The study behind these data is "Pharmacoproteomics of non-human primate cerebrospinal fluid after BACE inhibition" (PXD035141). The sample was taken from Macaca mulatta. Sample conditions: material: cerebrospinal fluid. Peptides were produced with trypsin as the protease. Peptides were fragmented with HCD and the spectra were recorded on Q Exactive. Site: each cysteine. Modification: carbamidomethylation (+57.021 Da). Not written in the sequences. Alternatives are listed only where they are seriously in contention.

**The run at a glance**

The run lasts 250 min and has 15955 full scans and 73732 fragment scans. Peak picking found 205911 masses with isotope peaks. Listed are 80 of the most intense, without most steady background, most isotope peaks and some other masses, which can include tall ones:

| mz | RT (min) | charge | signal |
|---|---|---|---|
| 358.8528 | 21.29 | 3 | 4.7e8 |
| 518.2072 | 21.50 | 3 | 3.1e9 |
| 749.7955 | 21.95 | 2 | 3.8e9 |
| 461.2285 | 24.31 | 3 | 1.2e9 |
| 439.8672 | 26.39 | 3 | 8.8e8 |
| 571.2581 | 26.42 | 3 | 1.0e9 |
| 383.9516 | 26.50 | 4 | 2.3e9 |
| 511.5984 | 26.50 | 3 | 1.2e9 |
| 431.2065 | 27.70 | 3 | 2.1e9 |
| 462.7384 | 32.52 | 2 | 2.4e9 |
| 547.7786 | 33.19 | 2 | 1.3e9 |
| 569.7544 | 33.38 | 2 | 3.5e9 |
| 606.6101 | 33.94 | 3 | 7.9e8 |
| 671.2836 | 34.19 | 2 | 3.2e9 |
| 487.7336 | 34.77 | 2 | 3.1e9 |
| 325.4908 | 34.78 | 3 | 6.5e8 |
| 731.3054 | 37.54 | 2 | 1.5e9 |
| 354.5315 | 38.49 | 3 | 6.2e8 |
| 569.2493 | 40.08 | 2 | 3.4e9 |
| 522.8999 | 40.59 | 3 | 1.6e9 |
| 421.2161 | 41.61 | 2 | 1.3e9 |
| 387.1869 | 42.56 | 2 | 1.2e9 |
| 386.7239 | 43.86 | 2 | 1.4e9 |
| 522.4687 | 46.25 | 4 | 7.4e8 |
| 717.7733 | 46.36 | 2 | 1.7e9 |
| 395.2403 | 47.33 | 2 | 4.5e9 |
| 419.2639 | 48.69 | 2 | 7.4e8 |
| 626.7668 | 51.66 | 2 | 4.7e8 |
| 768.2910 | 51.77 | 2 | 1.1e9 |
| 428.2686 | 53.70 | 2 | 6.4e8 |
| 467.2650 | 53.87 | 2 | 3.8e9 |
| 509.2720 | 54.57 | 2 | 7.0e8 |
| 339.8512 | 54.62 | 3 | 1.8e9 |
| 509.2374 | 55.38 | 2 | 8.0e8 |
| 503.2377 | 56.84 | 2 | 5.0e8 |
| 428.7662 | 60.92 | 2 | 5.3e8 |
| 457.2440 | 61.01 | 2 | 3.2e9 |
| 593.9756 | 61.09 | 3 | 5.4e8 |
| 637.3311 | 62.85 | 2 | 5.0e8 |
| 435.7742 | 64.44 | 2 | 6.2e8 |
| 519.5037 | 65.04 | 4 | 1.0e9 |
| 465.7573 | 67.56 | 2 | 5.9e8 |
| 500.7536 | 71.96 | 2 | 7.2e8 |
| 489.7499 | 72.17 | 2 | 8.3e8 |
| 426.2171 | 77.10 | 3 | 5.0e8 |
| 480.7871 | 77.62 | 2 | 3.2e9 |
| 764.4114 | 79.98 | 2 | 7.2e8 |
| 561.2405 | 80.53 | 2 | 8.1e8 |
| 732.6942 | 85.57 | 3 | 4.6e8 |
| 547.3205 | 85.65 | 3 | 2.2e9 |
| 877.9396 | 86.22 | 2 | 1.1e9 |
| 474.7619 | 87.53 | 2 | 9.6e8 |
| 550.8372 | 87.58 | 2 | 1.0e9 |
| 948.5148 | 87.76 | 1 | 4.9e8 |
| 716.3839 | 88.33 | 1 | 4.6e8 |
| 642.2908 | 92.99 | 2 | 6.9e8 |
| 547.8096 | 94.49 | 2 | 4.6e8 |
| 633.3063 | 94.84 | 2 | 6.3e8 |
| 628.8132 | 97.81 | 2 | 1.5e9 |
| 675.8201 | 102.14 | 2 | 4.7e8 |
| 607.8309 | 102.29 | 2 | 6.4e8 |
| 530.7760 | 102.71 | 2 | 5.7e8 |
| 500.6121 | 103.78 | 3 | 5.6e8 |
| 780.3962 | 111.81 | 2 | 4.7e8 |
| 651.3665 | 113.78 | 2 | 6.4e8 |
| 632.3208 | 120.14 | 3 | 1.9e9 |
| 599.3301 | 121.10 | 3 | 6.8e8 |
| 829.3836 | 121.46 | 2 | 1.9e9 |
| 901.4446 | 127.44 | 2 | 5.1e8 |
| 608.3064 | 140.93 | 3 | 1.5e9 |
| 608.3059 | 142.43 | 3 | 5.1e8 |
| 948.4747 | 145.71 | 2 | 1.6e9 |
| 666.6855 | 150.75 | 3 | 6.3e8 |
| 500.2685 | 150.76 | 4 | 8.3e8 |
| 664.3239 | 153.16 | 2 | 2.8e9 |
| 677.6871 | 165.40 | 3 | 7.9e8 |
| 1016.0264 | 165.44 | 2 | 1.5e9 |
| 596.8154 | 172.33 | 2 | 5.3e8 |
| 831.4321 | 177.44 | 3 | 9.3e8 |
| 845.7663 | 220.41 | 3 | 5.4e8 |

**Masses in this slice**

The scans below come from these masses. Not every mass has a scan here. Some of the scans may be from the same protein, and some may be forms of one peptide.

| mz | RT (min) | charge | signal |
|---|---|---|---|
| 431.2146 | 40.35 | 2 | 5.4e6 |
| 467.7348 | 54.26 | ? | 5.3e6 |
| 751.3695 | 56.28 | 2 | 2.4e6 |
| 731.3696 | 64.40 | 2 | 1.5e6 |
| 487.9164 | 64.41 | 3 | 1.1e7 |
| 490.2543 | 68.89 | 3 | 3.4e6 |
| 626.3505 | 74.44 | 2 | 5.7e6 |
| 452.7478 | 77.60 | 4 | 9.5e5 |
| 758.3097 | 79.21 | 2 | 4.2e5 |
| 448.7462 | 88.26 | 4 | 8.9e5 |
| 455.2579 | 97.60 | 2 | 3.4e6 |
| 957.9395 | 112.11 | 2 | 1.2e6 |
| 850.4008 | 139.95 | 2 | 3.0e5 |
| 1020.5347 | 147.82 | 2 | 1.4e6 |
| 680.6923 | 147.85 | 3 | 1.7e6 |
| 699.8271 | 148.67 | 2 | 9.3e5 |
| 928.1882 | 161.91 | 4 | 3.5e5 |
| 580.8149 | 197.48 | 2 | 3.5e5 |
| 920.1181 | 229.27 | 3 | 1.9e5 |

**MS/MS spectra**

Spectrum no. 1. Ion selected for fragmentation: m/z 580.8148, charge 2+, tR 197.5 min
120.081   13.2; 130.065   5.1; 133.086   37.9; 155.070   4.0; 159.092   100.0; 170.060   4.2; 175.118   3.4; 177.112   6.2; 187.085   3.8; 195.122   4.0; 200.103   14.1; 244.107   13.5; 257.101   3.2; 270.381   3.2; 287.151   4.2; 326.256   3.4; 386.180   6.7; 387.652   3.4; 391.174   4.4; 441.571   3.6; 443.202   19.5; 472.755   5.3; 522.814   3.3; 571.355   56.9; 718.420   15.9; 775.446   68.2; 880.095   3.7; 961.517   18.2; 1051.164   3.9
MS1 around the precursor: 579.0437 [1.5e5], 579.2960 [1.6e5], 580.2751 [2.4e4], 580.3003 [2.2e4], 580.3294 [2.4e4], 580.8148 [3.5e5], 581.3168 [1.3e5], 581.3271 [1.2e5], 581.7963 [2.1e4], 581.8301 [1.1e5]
Hits:
1. [Carbamyl]-GVWGFPSVLR (prob. 85%)
Interpreted peaks: 120.081 -> Imm-F | 159.092 -> Imm-W | 175.118 -> y1 | 200.103 -> b2 | 244.107 -> int(WG) | 386.180 -> b3 | 391.174 -> int(WGF) | 443.202 -> b4 | 472.755 -> y8-NH3^2 | 571.355 -> y5 | 718.420 -> y6 | 775.446 -> y7 | 961.517 -> y8

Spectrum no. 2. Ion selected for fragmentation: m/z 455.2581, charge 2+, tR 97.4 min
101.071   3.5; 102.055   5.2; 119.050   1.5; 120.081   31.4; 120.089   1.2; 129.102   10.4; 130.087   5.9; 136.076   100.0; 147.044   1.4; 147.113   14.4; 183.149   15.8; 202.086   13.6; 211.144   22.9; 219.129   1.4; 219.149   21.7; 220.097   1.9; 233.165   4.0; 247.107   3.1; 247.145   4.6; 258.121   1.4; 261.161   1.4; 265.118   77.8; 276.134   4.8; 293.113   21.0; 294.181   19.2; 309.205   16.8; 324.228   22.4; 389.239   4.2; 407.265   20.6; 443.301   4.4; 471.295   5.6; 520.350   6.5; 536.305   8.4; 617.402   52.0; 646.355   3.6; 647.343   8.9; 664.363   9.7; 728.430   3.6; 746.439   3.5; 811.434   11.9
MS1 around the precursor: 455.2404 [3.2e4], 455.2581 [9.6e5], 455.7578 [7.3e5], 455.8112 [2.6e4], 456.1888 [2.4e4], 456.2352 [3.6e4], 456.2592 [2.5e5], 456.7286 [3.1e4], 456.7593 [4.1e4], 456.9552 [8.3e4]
Hits:
1. YEPILFK (prob. 99%)
Interpreted peaks: 102.055 -> Imm-E | 120.081 -> Imm-F | 129.102 -> y1-H2O | 130.087 -> y1-NH3 | 136.076 -> Imm-Y | 147.113 -> y1 | 183.149 -> int(PI-CO) | 211.144 -> int(PI) | 233.165 -> int(LF-CO) | 261.161 -> int(LF) | 265.118 -> a2 | 293.113 -> b2 | 294.181 -> y2 | 309.205 -> y5^2 | 324.228 -> int(PIL) | 407.265 -> y3 | 471.295 -> int(PILF) | 520.350 -> y4 | 617.402 -> y5 | 728.430 -> y6-H2O | 746.439 -> y6

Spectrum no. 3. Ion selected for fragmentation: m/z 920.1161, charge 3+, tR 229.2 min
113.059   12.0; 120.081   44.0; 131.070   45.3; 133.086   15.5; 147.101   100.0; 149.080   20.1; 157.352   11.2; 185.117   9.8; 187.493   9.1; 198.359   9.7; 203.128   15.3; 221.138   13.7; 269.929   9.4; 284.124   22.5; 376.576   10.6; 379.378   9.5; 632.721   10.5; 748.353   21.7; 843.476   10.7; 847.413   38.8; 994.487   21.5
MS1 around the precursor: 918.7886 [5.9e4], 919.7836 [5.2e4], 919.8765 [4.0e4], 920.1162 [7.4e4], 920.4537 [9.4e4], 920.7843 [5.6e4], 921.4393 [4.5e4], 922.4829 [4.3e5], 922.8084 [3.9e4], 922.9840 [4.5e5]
Hits:
1. ESATITCLVTGFSPADIFVQWMQR picked at isotope +1 (prob. 60%)
Interpreted peaks: 120.081 -> Imm-F | 284.124 -> int(PAD) | 748.353 -> y5 | 847.413 -> y6 | 994.487 -> y7

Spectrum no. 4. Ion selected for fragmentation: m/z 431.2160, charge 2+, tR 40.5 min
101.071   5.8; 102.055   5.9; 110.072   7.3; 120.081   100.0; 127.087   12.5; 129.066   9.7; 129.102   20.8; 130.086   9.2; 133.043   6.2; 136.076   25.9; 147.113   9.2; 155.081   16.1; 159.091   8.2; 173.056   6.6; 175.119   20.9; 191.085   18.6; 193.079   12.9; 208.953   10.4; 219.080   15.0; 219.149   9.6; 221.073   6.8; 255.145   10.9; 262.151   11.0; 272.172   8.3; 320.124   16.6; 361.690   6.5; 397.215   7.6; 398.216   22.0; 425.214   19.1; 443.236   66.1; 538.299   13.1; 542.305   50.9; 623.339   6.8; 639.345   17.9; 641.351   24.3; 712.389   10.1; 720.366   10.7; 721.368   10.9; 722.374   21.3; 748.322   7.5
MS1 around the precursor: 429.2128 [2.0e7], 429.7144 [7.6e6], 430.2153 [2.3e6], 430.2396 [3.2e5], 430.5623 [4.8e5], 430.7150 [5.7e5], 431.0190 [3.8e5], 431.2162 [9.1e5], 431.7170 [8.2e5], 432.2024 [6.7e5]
Hits:
1. DGFVGNPR (prob. 98%)
Interpreted peaks: 120.081 -> Imm-F | 173.056 -> b2 | 175.119 -> y1 | 255.145 -> y2-NH3 | 272.172 -> y2 | 320.124 -> b3 | 443.236 -> y4 | 542.305 -> y5

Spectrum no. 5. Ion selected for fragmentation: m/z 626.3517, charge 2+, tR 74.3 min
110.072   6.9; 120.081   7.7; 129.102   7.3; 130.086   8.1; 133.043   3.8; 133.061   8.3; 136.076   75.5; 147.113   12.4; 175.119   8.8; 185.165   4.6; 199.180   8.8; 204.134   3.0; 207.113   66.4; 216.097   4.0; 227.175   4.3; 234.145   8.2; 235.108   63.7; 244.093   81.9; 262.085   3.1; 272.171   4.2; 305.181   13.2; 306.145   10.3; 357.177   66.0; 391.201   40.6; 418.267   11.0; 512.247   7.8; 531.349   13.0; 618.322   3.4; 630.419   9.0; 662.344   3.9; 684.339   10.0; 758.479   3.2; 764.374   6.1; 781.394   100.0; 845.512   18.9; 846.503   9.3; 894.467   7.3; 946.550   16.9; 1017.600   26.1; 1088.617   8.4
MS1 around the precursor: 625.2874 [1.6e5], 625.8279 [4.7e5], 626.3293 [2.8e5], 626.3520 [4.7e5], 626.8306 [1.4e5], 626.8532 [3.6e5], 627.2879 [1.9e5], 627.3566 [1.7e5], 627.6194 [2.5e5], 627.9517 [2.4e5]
Hits:
1. YAATSQVLLASK (prob. 99%)
Interpreted peaks: 129.102 -> y1-H2O | 130.086 -> y1-NH3 | 136.076 -> Imm-Y | 147.113 -> y1 | 199.180 -> int(LL-CO) | 207.113 -> a2 | 216.097 -> int(SQ) | 227.175 -> int(LL) | 234.145 -> y2 | 235.108 -> b2 | 305.181 -> y3 | 306.145 -> b3 | 418.267 -> y4 | 531.349 -> y5 | 630.419 -> y6 | 758.479 -> y7 | 845.512 -> y8 | 946.550 -> y9 | 1017.600 -> y10 | 1088.617 -> y11

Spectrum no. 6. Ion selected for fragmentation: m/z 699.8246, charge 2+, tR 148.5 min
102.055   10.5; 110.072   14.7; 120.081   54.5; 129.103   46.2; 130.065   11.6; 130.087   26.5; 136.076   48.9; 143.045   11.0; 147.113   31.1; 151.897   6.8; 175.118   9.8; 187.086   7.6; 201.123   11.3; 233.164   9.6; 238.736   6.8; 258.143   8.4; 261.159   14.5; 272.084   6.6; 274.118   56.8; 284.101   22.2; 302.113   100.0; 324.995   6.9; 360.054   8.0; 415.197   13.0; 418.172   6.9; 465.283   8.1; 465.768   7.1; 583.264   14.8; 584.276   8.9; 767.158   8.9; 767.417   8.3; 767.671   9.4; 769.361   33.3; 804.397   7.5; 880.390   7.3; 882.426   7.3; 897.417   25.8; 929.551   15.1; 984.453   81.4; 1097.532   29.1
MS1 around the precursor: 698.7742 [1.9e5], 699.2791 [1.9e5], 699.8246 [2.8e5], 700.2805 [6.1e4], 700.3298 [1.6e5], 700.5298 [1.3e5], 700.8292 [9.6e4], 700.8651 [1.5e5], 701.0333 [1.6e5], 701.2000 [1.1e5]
Hits:
1. DWLSQSVFTCR (prob. 99%)
Interpreted peaks: 120.081 -> Imm-F | 175.118 -> y1 | 201.123 -> int(LS) | 274.118 -> a2 | 284.101 -> b2-H2O | 302.113 -> b2 | 415.197 -> b3 | 583.264 -> y4 | 769.361 -> y6 | 880.390 -> y7-NH3 | 897.417 -> y7 | 984.453 -> y8 | 1097.532 -> y9

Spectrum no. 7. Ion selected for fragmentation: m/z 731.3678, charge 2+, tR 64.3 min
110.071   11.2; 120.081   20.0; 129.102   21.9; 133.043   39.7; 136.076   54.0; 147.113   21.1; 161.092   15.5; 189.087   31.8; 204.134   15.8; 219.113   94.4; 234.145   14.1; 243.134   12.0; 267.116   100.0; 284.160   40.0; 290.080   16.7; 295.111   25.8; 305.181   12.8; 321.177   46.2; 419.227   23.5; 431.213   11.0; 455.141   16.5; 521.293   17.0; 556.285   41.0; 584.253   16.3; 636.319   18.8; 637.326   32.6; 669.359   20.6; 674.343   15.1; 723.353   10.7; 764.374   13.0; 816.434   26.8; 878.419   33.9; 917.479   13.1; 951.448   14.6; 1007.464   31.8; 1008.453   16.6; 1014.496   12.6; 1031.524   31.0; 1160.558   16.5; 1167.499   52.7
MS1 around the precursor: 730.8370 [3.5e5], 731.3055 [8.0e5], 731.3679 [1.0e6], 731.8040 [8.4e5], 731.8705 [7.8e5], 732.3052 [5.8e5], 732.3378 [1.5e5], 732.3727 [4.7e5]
Hits:
1. TSLENTFIHNTGK (prob. 99%)
Interpreted peaks: 110.071 -> Imm-H | 120.081 -> Imm-F | 129.102 -> y1-H2O | 147.113 -> y1 | 161.092 -> a2 | 189.087 -> b2 | 204.134 -> y2 | 284.160 -> b3-H2O | 305.181 -> y3 | 419.227 -> y4 | 431.213 -> b4 | 556.285 -> y5 | 637.326 -> y11^2 | 669.359 -> y6 | 816.434 -> y7 | 917.479 -> y8 | 1014.496 -> y9-NH3 | 1031.524 -> y9 | 1160.558 -> y10
Likely also present: YMCENQDSISSK (2+), giving 234.145 -> y2 | 295.111 -> b2 | 321.177 -> y3 | 455.141 -> b3 | 521.293 -> y5 | 636.319 -> y6 | 764.374 -> y7 | 878.419 -> y8 | 1007.464 -> y9 | 1167.499 -> y10

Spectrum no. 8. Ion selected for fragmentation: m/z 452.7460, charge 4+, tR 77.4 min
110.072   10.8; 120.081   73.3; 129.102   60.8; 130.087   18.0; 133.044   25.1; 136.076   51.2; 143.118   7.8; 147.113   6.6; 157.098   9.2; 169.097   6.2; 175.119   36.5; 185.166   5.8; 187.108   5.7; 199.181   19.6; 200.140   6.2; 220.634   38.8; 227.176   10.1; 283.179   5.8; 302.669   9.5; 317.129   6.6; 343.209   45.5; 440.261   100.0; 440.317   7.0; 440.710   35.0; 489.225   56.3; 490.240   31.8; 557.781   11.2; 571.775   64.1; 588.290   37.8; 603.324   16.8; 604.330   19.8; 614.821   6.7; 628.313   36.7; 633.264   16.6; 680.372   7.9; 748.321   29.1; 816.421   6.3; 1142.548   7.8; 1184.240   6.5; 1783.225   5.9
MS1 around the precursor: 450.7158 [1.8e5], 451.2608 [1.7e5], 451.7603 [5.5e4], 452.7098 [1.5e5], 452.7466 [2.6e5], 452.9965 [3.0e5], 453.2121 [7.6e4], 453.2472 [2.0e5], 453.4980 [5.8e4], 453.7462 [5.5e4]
Hits:
1. GVAM[Oxidation]HRPDVYLLPPAR (prob. 99%)
Interpreted peaks: 110.072 -> Imm-H | 129.102 -> a2 | 136.076 -> Imm-Y | 157.098 -> b2 | 169.097 -> int(PA) | 175.119 -> y1 | 199.181 -> int(LL-CO) | 200.140 -> a3 | 220.634 -> y4^2 | 227.176 -> int(LL) | 343.209 -> y3 | 440.261 -> y4 | 440.710 -> b8^2 | 490.240 -> b9^2 | 571.775 -> b10^2 | 603.324 -> p^3 | 604.330 -> b6-CH4SO | 628.313 -> b11^2 | 1142.548 -> b10

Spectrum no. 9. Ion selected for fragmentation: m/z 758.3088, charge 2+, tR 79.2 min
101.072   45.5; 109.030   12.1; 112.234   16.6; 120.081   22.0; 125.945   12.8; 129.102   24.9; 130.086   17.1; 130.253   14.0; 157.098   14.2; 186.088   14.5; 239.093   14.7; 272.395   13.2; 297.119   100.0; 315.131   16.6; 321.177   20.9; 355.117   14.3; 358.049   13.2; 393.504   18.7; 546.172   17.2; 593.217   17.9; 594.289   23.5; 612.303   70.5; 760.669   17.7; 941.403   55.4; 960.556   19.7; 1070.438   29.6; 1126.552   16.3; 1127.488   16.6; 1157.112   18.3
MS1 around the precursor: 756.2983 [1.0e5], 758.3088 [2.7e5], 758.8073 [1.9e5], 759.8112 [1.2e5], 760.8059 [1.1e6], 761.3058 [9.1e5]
Hits:
1. EGQMESMEAAMSSK (prob. 90%)
Interpreted peaks: 101.072 -> Imm-Q | 129.102 -> y1-H2O | 130.086 -> y1-NH3 | 297.119 -> b3-H2O | 315.131 -> b3 | 321.177 -> y3 | 594.289 -> y6 | 941.403 -> y9 | 1070.438 -> y10

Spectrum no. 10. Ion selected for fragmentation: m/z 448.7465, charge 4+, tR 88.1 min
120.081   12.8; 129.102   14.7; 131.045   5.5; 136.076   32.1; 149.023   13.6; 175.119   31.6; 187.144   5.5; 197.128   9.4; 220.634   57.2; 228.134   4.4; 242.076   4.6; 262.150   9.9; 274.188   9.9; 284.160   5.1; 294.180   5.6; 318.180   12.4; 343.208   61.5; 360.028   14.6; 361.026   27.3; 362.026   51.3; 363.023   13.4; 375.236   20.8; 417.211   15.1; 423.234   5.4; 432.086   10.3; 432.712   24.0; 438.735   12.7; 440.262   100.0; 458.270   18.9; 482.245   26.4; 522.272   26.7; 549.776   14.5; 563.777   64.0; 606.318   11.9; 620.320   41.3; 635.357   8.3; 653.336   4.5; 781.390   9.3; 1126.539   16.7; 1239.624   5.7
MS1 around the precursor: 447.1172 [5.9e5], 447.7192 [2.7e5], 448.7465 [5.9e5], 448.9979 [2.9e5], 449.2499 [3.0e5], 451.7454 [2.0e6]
Against scan 8, the neutral mass is about 16.00 Da lighter. Shared peaks include that scan's y1, y3, y4 and y4^2. Shifted by that mass, divided by the ion's charge: that scan's b8^2 to 432.712, b9^2 to 482.245, b10 to 1126.539, b10^2 to 563.777, b11^2 to 620.320.
Hits:
1. GVAMHRPDVYLLPPAR (prob. 99%)
Interpreted peaks: 129.102 -> a2 | 136.076 -> Imm-Y | 175.119 -> y1 | 220.634 -> y4^2 | 228.134 -> b3 | 343.208 -> y3 | 423.234 -> y4-NH3 | 432.712 -> b8^2 | 440.262 -> y4 | 482.245 -> b9^2 | 563.777 -> b10^2 | 620.320 -> b11^2 | 1126.539 -> b10 | 1239.624 -> b11

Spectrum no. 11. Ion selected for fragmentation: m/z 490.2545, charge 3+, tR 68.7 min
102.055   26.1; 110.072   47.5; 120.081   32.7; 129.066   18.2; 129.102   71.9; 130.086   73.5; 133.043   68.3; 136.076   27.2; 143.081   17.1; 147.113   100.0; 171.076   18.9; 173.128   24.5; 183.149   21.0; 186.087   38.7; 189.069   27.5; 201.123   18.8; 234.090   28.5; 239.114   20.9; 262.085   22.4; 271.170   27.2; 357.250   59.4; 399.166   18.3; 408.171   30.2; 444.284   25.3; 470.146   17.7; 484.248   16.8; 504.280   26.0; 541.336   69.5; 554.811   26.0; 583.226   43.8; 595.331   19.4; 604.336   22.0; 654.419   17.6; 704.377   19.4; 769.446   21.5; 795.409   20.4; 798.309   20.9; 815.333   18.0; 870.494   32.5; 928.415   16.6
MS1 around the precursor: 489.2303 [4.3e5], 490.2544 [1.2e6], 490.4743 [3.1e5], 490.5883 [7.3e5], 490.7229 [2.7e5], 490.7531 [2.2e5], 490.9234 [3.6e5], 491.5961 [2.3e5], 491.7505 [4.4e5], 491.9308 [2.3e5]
Hits:
1. CTVTHTDLPSPLK (prob. 99%)
Interpreted peaks: 110.072 -> Imm-H | 129.102 -> y1-H2O | 130.086 -> y1-NH3 | 133.043 -> a1 | 147.113 -> y1 | 173.128 -> int(TV-CO) | 201.123 -> int(TV) | 234.090 -> a2 | 239.114 -> int(TH) | 262.085 -> b2 | 271.170 -> y5^2 | 357.250 -> y3 | 399.166 -> b7-H2O^2 | 408.171 -> b7^2 | 444.284 -> y4 | 484.248 -> p-H2O^3 | 504.280 -> y9^2 | 541.336 -> y5 | 554.811 -> y10^2 | 595.331 -> y11-H2O^2 | 604.336 -> y11^2 | 654.419 -> y6 | 769.446 -> y7 | 815.333 -> b7 | 870.494 -> y8 | 928.415 -> b8

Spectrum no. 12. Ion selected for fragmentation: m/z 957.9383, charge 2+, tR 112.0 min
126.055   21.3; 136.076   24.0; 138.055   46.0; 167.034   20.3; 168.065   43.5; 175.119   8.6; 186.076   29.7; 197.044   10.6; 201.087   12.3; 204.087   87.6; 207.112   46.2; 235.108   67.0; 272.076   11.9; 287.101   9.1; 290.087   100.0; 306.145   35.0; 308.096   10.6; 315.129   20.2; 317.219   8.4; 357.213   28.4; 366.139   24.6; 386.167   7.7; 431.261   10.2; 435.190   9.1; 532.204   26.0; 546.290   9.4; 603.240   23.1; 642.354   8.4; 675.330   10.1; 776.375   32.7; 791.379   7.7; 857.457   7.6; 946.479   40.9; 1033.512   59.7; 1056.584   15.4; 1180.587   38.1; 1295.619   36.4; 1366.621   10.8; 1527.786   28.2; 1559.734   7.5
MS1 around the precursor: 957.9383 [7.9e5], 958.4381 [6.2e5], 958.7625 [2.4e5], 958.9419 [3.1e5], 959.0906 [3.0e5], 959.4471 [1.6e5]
Hits:
1. AYAENADFSGLTEDNGLK (prob. 99%)
Interpreted peaks: 136.076 -> Imm-Y | 201.087 -> int(AE) | 207.112 -> a2 | 235.108 -> b2 | 287.101 -> int(DNG) | 306.145 -> b3 | 315.129 -> int(AEN) | 317.219 -> y3 | 386.167 -> int(AENA) | 431.261 -> y4 | 435.190 -> b4 | 532.204 -> b5-NH3 | 546.290 -> y5 | 603.240 -> b6-NH3 | 675.330 -> y6 | 776.375 -> y7 | 946.479 -> y9 | 1033.512 -> y10 | 1180.587 -> y11 | 1295.619 -> y12 | 1366.621 -> y13

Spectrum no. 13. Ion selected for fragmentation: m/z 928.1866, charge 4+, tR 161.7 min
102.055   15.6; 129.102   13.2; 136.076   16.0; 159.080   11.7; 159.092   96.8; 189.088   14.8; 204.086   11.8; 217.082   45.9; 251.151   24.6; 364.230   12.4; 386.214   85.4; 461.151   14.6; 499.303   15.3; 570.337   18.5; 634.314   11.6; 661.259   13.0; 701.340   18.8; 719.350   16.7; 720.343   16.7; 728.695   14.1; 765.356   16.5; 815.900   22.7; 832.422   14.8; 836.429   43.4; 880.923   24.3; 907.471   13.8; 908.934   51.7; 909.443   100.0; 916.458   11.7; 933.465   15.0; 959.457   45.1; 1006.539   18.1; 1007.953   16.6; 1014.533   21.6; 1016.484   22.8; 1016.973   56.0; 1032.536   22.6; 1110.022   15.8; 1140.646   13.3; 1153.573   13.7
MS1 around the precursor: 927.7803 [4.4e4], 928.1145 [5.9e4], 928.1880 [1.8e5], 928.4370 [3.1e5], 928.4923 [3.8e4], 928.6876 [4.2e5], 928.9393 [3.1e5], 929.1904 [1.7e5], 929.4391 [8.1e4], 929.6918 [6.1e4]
Hits:
1. YFAHSILTVSEEDWNTGETYTCVVAHEALPNR (prob. 90%)
Interpreted peaks: 102.055 -> Imm-E | 136.076 -> Imm-Y | 159.092 -> Imm-W | 189.088 -> int(SE-CO) | 217.082 -> int(SE) | 386.214 -> y3 | 461.151 -> int(SEED) | 499.303 -> y4 | 570.337 -> y5 | 701.340 -> b6-H2O | 719.350 -> b6 | 815.900 -> y14^2 | 832.422 -> b7 | 836.429 -> y7 | 907.471 -> y8 | 908.934 -> y16^2 | 909.443 -> y16^2 isotope | 933.465 -> b8 | 959.457 -> y17^2 | 1006.539 -> y9 | 1007.953 -> y18-NH3^2 | 1014.533 -> b9-H2O | 1016.484 -> y18^2 | 1032.536 -> b9

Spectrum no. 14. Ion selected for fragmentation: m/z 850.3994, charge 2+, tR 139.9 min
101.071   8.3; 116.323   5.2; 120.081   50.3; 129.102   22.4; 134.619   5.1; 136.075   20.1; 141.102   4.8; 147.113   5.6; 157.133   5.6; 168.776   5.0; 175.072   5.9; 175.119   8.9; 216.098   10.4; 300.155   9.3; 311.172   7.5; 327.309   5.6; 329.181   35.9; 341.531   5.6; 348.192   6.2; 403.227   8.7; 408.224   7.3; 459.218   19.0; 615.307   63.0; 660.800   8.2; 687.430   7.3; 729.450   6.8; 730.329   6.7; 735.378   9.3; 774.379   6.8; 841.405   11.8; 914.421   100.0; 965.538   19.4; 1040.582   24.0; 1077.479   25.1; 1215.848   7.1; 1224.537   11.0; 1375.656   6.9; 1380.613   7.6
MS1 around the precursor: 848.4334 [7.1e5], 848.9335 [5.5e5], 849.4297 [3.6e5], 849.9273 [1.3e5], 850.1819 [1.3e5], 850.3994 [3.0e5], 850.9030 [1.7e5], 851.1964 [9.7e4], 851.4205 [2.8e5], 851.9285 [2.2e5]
Hits:
1. QSLFFYPSDPDEVR (prob. 99%)
Interpreted peaks: 101.071 -> a1 | 120.081 -> Imm-F | 136.075 -> Imm-Y | 175.119 -> y1 | 216.098 -> b2 | 311.172 -> b3-H2O | 329.181 -> b3 | 348.192 -> int(SLF) | 403.227 -> y3 | 408.224 -> int(LFF) | 459.218 -> b4-NH3 | 615.307 -> y5 | 730.329 -> y6 | 841.405 -> p-H2O^2 | 914.421 -> y8 | 1077.479 -> y9 | 1224.537 -> y10

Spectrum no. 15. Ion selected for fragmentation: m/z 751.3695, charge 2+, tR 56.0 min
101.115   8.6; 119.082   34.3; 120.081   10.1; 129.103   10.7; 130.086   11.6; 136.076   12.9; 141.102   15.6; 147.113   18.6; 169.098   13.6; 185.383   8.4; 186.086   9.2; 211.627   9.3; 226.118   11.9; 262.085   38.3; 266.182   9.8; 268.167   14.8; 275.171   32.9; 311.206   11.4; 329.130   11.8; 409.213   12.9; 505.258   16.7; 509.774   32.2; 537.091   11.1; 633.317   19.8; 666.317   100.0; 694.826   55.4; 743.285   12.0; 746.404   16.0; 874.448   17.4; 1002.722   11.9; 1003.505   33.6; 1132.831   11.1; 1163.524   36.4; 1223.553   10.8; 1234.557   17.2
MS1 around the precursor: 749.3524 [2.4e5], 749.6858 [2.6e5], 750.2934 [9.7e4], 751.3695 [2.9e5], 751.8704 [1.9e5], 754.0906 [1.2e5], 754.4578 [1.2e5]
Hits:
1. LGPACEQIQTEGAK (prob. 99%)
Interpreted peaks: 129.103 -> y1-H2O | 130.086 -> y1-NH3 | 141.102 -> int(PA-CO) | 147.113 -> y1 | 169.098 -> int(PA) | 226.118 -> int(GPA) | 268.167 -> b3 | 275.171 -> y3 | 329.130 -> int(PAC) | 505.258 -> y5 | 633.317 -> y6 | 666.317 -> y12^2 | 694.826 -> y13^2 | 746.404 -> y7 | 874.448 -> y8 | 1003.505 -> y9 | 1163.524 -> y10 | 1234.557 -> y11

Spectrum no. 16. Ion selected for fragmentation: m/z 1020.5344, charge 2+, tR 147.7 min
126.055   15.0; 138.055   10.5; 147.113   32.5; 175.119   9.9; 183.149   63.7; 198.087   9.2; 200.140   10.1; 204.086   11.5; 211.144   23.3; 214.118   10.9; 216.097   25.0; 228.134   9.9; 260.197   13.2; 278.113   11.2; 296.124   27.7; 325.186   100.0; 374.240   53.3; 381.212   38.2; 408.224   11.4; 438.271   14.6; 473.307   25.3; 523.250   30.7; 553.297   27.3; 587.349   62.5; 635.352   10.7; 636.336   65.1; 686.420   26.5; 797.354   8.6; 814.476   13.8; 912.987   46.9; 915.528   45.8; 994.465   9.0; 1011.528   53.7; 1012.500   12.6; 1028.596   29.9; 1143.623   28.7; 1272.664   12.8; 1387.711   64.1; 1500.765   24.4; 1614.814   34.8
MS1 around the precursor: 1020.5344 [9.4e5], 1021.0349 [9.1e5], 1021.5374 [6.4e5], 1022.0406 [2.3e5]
Hits:
1. QSPINIDEDLTQVNVNLK (prob. 99%)
Interpreted peaks: 147.113 -> y1 | 183.149 -> int(PI-CO) | 198.087 -> b2-H2O | 200.140 -> int(IN-CO) | 211.144 -> int(PI) | 214.118 -> int(VN) | 216.097 -> b2 | 228.134 -> int(IN) | 260.197 -> y2 | 296.124 -> b3-NH3 | 325.186 -> int(PIN) | 374.240 -> y3 | 408.224 -> b4-H2O | 438.271 -> int(PINI) | 473.307 -> y4 | 523.250 -> b5-NH3 | 553.297 -> int(PINID) | 587.349 -> y5 | 635.352 -> b6-H2O | 636.336 -> b6-NH3 | 686.420 -> y6 | 814.476 -> y7 | 912.987 -> y16^2 | 915.528 -> y8 | 1011.528 -> p-H2O^2 | 1028.596 -> y9 | 1143.623 -> y10 | 1272.664 -> y11 | 1387.711 -> y12 | 1500.765 -> y13 | 1614.814 -> y14

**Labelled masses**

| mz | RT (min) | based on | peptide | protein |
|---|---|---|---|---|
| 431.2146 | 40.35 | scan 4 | DGFVGNPR | Ig-like domain-containing protein (G7MWV9) |
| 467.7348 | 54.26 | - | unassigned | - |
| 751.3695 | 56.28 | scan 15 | LGPACEQIQTEGAK | MACPF domain-containing protein (G7MH96) |
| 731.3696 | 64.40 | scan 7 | TSLENTFIHNTGK | PTPRZ1 |
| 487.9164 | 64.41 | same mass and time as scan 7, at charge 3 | TSLENTFIHNTGK | PTPRZ1 |
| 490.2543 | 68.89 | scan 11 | CTVTHTDLPSPLK | Ig-like domain-containing protein (G7MWV9) |
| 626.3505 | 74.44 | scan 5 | YAATSQVLLASK | Ig-like domain-containing protein (G7MWV9) |
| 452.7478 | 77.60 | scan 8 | GVAM[Oxidation]HRPDVYLLPPAR | Ig-like domain-containing protein (G7MWV9) |
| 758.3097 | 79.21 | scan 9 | EGQMESMEAAMSSK | SERPINA7 |
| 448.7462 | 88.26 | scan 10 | GVAMHRPDVYLLPPAR | Ig-like domain-containing protein (G7MWV9) |
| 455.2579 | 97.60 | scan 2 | YEPILFK | PTPRZ1 |
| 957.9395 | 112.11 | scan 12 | AYAENADFSGLTEDNGLK | SERPINA7 |
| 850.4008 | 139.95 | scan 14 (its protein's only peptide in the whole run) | QSLFFYPSDPDEVR | ARSA (rests on one peptide) |
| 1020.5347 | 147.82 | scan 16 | QSPINIDEDLTQVNVNLK | PTPRZ1 |
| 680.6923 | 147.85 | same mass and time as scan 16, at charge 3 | QSPINIDEDLTQVNVNLK | PTPRZ1 |
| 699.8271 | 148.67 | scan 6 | DWLSQSVFTCR | Ig-like domain-containing protein (G7MWV9) |
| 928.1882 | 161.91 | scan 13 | YFAHSILTVSEEDWNTGETYTCVVAHEALPNR | Ig-like domain-containing protein (G7MWV9) |
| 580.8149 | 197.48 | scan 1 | [Carbamyl]-GVWGFPSVLR | Ig-like domain-containing protein (G7MWV9) |
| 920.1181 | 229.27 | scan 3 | ESATITCLVTGFSPADIFVQWMQR picked at isotope +1 (uncertain) | Ig-like domain-containing protein (G7MWV9), if the peptide is right |

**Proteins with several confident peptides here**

- Scans 1, 4, 5, 6, 8, 10, 11 and 13: 7 peptides of Ig-like domain-containing protein (EGK_18625, G7MWV9). These scans cover residues 199-208, 212-223, 268-275, 335-345, 450-462, 470-485 and 539-570 of its 600 residues. Scan 3 may belong here too.
- Scans 2, 7 and 16: 3 peptides of Receptor-type tyrosine-protein phosphatase zeta (PTPRZ1, F7DJJ9). These scans cover residues 61-78, 88-100 and 1272-1278 of its 2319 residues.
- Scans 9 and 12: 2 peptides of Alpha-1-antitrypsin (SERPINA7, F7DIN9). These scans cover residues 274-287 and 328-345 of its 415 residues.